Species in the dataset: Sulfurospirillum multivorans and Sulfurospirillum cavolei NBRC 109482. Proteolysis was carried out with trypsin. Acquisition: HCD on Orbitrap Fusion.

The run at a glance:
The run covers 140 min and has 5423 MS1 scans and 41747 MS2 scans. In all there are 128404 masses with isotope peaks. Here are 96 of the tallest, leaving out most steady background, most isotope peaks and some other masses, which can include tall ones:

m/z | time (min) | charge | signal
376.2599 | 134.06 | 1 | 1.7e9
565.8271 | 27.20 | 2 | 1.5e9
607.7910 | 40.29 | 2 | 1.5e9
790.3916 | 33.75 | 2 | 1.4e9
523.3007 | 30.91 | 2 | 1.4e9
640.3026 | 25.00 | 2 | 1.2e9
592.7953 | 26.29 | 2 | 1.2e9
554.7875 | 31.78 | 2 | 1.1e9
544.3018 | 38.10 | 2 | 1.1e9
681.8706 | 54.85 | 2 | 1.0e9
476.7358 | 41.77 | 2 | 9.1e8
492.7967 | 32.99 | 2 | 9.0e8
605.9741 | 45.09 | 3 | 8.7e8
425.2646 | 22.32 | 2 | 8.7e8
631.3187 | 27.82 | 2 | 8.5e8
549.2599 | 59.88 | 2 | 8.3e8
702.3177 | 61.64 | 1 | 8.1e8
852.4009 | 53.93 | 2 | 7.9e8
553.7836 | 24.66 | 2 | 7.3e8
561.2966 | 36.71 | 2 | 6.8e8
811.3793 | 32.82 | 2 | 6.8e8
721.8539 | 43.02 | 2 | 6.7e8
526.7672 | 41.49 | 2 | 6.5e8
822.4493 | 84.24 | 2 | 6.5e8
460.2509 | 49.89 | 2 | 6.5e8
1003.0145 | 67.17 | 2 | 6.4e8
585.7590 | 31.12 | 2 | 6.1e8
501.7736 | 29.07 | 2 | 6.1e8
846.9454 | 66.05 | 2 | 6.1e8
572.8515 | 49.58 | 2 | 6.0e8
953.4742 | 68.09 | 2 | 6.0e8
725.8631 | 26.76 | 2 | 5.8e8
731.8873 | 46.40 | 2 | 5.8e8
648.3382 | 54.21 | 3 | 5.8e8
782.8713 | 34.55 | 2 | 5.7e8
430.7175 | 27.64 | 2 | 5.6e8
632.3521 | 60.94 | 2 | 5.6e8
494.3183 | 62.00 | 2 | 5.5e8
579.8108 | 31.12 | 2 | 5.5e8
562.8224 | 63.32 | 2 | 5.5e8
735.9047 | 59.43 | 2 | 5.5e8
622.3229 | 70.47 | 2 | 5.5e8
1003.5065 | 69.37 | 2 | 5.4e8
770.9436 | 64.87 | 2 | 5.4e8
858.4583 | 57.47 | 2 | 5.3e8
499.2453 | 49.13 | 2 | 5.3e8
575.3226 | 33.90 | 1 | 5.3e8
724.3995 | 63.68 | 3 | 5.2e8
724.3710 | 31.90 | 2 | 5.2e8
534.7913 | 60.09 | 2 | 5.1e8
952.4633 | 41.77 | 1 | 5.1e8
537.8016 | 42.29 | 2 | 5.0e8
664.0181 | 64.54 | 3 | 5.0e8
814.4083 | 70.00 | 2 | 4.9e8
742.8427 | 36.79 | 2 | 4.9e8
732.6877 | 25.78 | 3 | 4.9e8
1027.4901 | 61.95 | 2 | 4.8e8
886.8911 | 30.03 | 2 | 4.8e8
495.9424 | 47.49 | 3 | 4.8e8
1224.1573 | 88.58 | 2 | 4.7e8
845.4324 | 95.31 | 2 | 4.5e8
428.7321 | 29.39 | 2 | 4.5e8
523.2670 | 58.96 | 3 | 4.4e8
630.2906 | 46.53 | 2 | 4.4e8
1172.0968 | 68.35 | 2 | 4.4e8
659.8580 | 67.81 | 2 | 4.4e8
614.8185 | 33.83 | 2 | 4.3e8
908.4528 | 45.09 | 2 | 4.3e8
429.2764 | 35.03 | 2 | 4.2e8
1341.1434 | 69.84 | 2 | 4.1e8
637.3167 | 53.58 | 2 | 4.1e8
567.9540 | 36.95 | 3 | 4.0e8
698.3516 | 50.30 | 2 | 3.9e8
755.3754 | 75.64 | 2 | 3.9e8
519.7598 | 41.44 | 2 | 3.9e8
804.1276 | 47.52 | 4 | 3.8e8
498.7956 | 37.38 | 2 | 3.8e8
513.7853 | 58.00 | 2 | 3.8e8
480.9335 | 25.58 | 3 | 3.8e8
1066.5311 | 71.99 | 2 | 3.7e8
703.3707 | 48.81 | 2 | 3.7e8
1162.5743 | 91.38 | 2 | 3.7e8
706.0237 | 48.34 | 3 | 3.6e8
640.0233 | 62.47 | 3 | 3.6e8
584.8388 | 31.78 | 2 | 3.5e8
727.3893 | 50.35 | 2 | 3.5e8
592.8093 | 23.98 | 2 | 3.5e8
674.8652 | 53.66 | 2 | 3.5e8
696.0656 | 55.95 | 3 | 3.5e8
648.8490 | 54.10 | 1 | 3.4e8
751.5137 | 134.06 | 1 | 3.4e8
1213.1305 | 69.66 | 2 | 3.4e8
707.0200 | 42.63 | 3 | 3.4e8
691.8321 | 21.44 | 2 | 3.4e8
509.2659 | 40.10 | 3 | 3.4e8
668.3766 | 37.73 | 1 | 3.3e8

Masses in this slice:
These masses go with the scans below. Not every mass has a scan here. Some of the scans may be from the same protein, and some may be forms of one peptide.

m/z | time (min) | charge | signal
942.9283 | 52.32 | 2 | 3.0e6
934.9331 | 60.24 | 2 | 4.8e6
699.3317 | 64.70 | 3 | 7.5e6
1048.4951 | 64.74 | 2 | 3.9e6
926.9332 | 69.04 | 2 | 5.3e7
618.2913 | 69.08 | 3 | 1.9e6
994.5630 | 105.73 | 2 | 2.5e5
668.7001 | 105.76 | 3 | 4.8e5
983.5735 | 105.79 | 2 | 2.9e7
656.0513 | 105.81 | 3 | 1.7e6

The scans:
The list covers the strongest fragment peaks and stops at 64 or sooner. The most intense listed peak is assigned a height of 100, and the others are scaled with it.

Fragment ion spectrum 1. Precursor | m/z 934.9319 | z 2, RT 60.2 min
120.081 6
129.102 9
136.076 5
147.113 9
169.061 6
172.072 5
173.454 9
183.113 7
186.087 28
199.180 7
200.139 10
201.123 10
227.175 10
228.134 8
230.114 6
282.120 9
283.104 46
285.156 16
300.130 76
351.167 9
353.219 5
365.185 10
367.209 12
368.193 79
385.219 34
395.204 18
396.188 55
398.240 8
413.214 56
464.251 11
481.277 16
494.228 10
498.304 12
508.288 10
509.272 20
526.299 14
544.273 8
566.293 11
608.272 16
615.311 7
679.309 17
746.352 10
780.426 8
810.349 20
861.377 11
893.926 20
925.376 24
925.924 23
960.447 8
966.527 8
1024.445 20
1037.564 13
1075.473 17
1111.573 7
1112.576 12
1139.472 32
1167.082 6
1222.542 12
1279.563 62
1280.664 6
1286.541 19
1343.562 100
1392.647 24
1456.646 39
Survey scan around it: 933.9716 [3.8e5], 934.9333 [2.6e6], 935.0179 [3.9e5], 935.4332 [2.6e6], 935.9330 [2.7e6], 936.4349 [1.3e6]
Fragment ions:
120.081,imm F
129.102,y1-H2O
147.113,y1
169.061,b2-NH3
172.072,int GN
186.087,b2
199.180,int II-CO
200.139,y2-H2O
201.123,y2-NH3
227.175,int II
228.134,int NI
282.120,b3-H2O
283.104,b3-NH3
285.156,int GNI
300.130,b3
365.185,y3
385.219,a4
395.204,b4-H2O
396.188,b4-NH3
398.240,int GNII
413.214,b4
494.228,y4
498.304,a5
508.288,b5-H2O
509.272,b5-NH3
526.299,b5
544.273,y5-CH4SO
566.293,b6-NH3
608.272,y5
615.311,y6-CH4SO
679.309,y6
746.352,y7-CH4SO
810.349,y7
861.377,y8-CH4SO
925.376,y8
925.924,p-H2O^2
960.447,y9-CH4SO
1024.445,y9
1075.473,y10-CH4SO
1139.472,y10
1222.542,y11-CH4SO
1279.563,y12-CH4SO
1286.541,y11
1343.562,y12
1392.647,y13-CH4SO
1456.646,y13
ID: QGNIIGFDVDMANEM[+15.9949]AK
Estimated probability: 99%

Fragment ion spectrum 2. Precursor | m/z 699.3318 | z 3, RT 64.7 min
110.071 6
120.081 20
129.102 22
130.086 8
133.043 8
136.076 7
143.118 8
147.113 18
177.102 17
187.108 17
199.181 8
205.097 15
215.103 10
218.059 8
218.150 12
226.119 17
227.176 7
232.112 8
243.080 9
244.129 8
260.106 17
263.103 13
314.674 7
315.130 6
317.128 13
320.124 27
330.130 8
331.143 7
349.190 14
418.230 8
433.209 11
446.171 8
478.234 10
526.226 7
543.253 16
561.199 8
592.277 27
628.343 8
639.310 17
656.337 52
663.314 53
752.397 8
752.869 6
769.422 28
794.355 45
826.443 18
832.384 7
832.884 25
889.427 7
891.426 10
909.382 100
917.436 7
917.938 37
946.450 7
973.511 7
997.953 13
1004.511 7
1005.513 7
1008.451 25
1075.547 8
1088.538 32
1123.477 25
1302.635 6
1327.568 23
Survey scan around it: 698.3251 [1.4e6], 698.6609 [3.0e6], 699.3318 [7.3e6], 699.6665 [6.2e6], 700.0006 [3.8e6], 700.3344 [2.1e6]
Fragment ions:
120.081,imm F
129.102,y1-H2O
130.086,y1-NH3
147.113,y1
177.102,int GF-CO
187.108,int DV-CO
199.181,int II-CO
205.097,int GF
215.103,int DV
218.150,y2
226.119,b2-H2O
227.176,int II
244.129,b2
263.103,int FD
315.130,int ANE
320.124,int GFD
330.130,int DVD
349.190,y3
433.209,int IGFD
446.171,int MANE
478.234,y4
526.226,b5-NH3
543.253,b5
592.277,y5
628.343,a6
639.310,b6-NH3
656.337,b6
663.314,y6
752.397,b7-NH3
769.422,b7
794.355,y7
826.443,b8
909.382,y8
973.511,b9
1008.451,y9
1088.538,b10
1123.477,y10
1302.635,b12
1327.568,y12
ID: DKQGNIIGFDVDMANEMAK
Estimated probability: 99%
Apparently also in the isolation window: VC[+57.0215]GIC[+57.0215]GYAHAIAC[+57.0215]IEAAEK [z=3] - b2 260.106, b3 317.128, y4 418.230, y8 891.426, y9 1004.511, y10 1075.547

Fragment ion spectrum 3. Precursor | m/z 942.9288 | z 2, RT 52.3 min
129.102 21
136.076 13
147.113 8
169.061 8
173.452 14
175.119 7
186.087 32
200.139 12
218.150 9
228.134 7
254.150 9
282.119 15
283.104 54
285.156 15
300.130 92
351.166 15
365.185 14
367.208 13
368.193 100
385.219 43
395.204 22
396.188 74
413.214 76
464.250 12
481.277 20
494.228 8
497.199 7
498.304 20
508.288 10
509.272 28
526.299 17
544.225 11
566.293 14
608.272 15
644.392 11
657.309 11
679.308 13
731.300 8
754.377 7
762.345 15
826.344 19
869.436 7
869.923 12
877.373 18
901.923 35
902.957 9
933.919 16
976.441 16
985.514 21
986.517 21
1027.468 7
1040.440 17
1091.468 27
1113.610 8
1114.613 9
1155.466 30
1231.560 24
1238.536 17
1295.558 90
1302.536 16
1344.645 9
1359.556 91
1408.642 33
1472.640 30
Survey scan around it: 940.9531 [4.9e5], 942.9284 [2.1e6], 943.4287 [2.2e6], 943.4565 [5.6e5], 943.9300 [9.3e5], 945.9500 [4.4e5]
Relative to scan 1, the neutral mass is about 15.99 Da heavier. Recurring here: scan 1's b3, b4, b5, y1, y3, y4, y5 and y6. Moved by the same mass: scan 1's y7 to 826.344, y9 to 1040.440, y10 to 1155.466, y11 to 1302.536, y12 to 1359.556.
Fragment ions:
129.102,y1-H2O
147.113,y1
169.061,b2-NH3
186.087,b2
200.139,y2-H2O
218.150,y2
228.134,int NI
282.119,b3-H2O
283.104,b3-NH3
285.156,int GNI
300.130,b3
365.185,y3
385.219,a4
395.204,b4-H2O
396.188,b4-NH3
413.214,b4
494.228,y4
498.304,a5
508.288,b5-H2O
509.272,b5-NH3
526.299,b5
566.293,b6-NH3
608.272,y5
679.308,y6
762.345,y7-CH4SO
826.344,y7
877.373,y8-CH4SO
933.919,p-H2O^2
976.441,y9-CH4SO
1040.440,y9
1091.468,y10-CH4SO
1155.466,y10
1238.536,y11-CH4SO
1295.558,y12-CH4SO
1302.536,y11
1359.556,y12
1408.642,y13-CH4SO
1472.640,y13
ID: QGNIIGFDVDM[+15.9949]ANEM[+15.9949]AK
Estimated probability: 99%

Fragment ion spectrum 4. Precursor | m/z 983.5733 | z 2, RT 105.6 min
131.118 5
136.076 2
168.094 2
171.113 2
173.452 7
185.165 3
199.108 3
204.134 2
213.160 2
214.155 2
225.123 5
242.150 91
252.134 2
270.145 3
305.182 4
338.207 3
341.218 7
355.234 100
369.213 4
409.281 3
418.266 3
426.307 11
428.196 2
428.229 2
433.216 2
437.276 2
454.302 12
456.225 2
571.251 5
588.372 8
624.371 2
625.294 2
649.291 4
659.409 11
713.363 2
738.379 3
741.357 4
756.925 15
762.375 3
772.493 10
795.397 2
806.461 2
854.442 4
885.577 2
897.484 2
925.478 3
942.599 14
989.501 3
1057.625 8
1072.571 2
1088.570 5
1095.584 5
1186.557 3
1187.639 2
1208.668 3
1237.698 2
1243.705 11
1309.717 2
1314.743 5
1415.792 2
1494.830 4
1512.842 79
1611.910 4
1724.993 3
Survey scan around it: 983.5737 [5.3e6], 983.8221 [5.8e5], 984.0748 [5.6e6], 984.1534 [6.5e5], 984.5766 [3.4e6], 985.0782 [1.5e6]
Fragment ions:
171.113,int GI
185.165,int LV-CO
199.108,int PT
204.134,y2
213.160,int LV
214.155,a2
225.123,b2-NH3
242.150,b2
252.134,int PTA-H2O
270.145,int PTA
305.182,y3
338.207,b3-NH3
341.218,int QLV
355.234,b3
369.213,int VPTA
418.266,y4
426.307,a4
437.276,b4-NH3
454.302,b4
456.225,int PTAW
571.251,int PTAWD
588.372,y6
659.409,y7
756.925,y15^2
772.493,y8
806.461,y16^2
885.577,y9
942.599,y10
1057.625,y11
1243.705,y12
1314.743,y13
1415.792,y14
1494.830,y15-H2O
1512.842,y15
1611.910,y16
1724.993,y17
ID: LQLVPTAWDGIIAGLLTGK
Estimated probability: 99%
Apparently also in the isolation window: STDHLAIGPMYPMAQFVVNLLSESGNR [z=3] - y4 433.216, b6 625.294, y6 649.291, b7 738.379, y7 762.375, b8 795.397, y9 989.501, y10 1088.570, b11 1186.557, y11 1187.639

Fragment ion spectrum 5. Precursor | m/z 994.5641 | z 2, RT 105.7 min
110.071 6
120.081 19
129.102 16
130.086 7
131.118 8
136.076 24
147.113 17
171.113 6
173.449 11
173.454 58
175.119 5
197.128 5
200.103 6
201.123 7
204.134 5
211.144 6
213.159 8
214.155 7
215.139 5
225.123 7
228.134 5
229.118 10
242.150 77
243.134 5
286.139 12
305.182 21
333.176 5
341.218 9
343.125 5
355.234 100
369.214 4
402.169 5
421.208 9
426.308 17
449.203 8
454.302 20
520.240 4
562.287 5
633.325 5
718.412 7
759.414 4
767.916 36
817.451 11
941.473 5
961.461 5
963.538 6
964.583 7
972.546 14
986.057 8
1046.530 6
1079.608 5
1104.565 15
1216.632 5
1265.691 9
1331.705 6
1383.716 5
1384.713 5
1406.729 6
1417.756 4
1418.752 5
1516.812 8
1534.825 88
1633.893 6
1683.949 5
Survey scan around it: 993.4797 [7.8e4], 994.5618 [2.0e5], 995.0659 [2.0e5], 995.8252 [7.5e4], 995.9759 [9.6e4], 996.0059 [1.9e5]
Against scan 4, this peptide measures about 21.98 Da heavier. Recurring here: scan 4's b2, b3, b4, y2 and y3. Shifted by that mass, divided by the ion's charge: scan 4's y11 to 1079.608, y12 to 1265.691, y15 to 1534.825, y15^2 to 767.916, y16 to 1633.893.
Fragment ions:
129.102,y1-H2O
130.086,y1-NH3
147.113,y1
171.113,int GI
197.128,int VP
204.134,y2
213.159,int LV
214.155,a2
215.139,int LT
225.123,b2-NH3
242.150,b2
305.182,y3
341.218,int QLV
355.234,b3
369.214,int VPTA
421.208,int D[+21.9819]GII
426.308,a4
454.302,b4
767.916,y15^2
817.451,y16^2
986.057,p-NH3^2
1046.530,b9
1079.608,y11
1216.632,b11
1265.691,y12
1383.716,b13-NH3
1384.713,b13-NH3+i
1516.812,y15-H2O
1534.825,y15
1633.893,y16
1683.949,b16
ID: LQLVPTAWDGIIAGLLTGK with a sodium ion in place of a proton (+21.982 Da); the site is not settled
Estimated probability: 90%

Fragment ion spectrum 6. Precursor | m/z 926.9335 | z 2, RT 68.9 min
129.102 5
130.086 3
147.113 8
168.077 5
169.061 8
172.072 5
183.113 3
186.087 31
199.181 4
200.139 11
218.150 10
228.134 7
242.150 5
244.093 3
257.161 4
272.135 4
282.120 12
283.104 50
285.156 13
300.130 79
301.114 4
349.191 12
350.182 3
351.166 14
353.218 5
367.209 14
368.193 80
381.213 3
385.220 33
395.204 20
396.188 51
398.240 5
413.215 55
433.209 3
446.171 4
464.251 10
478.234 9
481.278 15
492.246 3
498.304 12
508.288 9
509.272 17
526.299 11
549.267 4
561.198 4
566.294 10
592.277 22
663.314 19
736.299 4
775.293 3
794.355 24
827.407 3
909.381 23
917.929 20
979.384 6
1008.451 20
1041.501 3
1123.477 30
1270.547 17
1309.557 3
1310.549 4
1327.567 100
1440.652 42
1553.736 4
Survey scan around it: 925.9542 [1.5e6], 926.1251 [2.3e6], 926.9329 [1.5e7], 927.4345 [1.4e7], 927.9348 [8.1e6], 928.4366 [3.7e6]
Relative to scan 1, the neutral mass is about 16.00 Da lighter. Shared peaks include scan 1's b2, b3, b4, b5 and y1. Shifted by that mass: that scan's y3 to 349.191, y4 to 478.234, y5 to 592.277, y6 to 663.314, y7 to 794.355.
Fragment ions:
129.102,y1-H2O
130.086,y1-NH3
147.113,y1
168.077,b2-H2O
169.061,b2-NH3
172.072,int GN
186.087,b2
200.139,y2-H2O
218.150,y2
228.134,int NI
244.093,int NE
272.135,a3
282.120,b3-H2O
283.104,b3-NH3
285.156,int GNI
300.130,b3
349.191,y3
385.220,a4
395.204,b4-H2O
396.188,b4-NH3
398.240,int GNII
413.215,b4
433.209,int IGFD
446.171,int MANE
478.234,y4
498.304,a5
508.288,b5-H2O
509.272,b5-NH3
526.299,b5
566.294,b6-NH3
592.277,y5
663.314,y6
794.355,y7
827.407,b8-H2O
909.381,y8
917.929,p-H2O^2
1008.451,y9
1041.501,b10-H2O
1123.477,y10
1270.547,y11
1309.557,y12-H2O
1310.549,y12-NH3
1327.567,y12
1440.652,y13
1553.736,y14
ID: QGNIIGFDVDMANEMAK
Estimated probability: 99%

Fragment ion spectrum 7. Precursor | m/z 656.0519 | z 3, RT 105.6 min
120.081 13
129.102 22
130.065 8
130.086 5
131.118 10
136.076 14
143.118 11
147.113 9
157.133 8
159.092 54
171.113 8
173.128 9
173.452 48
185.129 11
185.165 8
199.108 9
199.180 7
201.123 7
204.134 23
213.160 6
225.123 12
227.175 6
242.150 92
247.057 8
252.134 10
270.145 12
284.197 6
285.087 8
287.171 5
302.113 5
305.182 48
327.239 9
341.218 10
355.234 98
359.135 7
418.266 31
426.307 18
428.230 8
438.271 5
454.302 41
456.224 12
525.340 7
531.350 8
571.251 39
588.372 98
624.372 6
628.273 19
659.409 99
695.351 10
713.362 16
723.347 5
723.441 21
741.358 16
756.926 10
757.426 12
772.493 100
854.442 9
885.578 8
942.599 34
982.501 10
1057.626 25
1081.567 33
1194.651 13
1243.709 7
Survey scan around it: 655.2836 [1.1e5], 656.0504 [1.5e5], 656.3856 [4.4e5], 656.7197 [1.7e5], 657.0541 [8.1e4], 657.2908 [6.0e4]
The same neutral mass as scan 4, at another charge and at about the same time. Shared peaks include scan 4's y6, y7, y8, y9, y10, y11, y12 and y15^2.
Fragment ions:
129.102,y1-H2O
130.086,y1-NH3
143.118,int GI-CO
147.113,y1
157.133,int IA-CO
159.092,imm W
171.113,int GI
185.129,int IA
185.165,int LV-CO
199.108,int PT
199.180,int II-CO
201.123,y4-NH3^2
204.134,y2
213.160,int LV
225.123,b2-NH3
227.175,int II
242.150,b2
252.134,int PTA-H2O
270.145,int PTA
284.197,int GII
287.171,y3-H2O
302.113,int WD
305.182,y3
327.239,a3
341.218,int QLV
355.234,b3
359.135,int WDG
418.266,y4
426.307,a4
438.271,int QLVP
454.302,b4
456.224,int PTAW
531.350,y5
571.251,int PTAWD
588.372,y6
628.273,int PTAWDG
659.409,y7
723.441,b7
756.926,y15^2
757.426,y15^2+i
772.493,y8
885.578,y9
942.599,y10
1057.626,y11
1081.567,b10
1194.651,b11
1243.709,y12
ID: LQLVPTAWDGIIAGLLTGK
Estimated probability: 99%

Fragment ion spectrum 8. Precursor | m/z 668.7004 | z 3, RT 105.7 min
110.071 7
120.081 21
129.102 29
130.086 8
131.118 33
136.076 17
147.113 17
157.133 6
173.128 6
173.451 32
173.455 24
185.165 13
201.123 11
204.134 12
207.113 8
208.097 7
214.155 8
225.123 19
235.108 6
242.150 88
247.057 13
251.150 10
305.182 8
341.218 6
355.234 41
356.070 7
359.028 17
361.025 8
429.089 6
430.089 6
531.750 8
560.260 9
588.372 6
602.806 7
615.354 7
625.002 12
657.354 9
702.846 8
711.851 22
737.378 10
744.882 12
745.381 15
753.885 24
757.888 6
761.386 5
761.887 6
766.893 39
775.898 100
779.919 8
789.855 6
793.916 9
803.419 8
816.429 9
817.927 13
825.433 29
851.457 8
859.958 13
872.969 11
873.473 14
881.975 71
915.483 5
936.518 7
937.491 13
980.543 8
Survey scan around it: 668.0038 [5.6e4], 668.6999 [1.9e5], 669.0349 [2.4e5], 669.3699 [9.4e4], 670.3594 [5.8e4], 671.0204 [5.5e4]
Fragment ions:
129.102,y1-H2O
130.086,y1-NH3
147.113,y1
201.123,y4-NH3^2
204.134,y2
214.155,a2
225.123,b2-NH3
242.150,b2
305.182,y3
341.218,int QLV
355.234,b3
588.372,y6
766.893,y15-H2O^2
775.898,y15^2
816.429,y16-H2O^2
825.433,y16^2
872.969,y17-H2O^2
873.473,y17-H2O^2+i
881.975,y17^2
937.491,y18-NH3^2
ID: LQLVPTAWDGIIAGLLTGK plus a calcium ion in place of two protons (+37.947 Da), site not determined
Estimated probability: 40%
Alternatives: other, 60%

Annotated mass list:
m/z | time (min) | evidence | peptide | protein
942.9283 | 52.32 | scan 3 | QGNIIGFDVDM[+15.9949]ANEM[+15.9949]AK | Glutamine-binding periplasmic protein (A0AA86AJM3)
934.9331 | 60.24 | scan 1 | QGNIIGFDVDMANEM[+15.9949]AK | Glutamine-binding periplasmic protein (A0AA86AJM3)
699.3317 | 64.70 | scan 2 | DKQGNIIGFDVDMANEMAK | Glutamine-binding periplasmic protein (A0AA86AJM3)
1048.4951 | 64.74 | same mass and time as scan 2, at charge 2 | DKQGNIIGFDVDMANEMAK | Glutamine-binding periplasmic protein (A0AA86AJM3)
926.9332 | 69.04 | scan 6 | QGNIIGFDVDMANEMAK | Glutamine-binding periplasmic protein (A0AA86AJM3)
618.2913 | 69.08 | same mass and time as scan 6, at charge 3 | QGNIIGFDVDMANEMAK | Glutamine-binding periplasmic protein (A0AA86AJM3)
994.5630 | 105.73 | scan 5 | LQLVPTAWDGIIAGLLTGK + a sodium ion in place of a proton (+21.982 Da) (site open) | Glutamine-binding periplasmic protein (A0AA86AJM3)
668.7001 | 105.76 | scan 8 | LQLVPTAWDGIIAGLLTGK with a calcium ion in place of two protons (+37.947 Da) (unlocalised) (only a guess) | Glutamine-binding periplasmic protein (A0AA86AJM3), if the peptide is right
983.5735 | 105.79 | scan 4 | LQLVPTAWDGIIAGLLTGK | Glutamine-binding periplasmic protein (A0AA86AJM3)
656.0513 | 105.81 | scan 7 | LQLVPTAWDGIIAGLLTGK | Glutamine-binding periplasmic protein (A0AA86AJM3)

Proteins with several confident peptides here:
- Scans 1, 2, 3, 4, 5, 6 and 7: 3 peptides of Glutamine-binding periplasmic protein (SMUL_0182, A0AA86AJM3). These scans cover residues 53-71 and 77-95 of its 266 residues. Scan 8 may belong here too.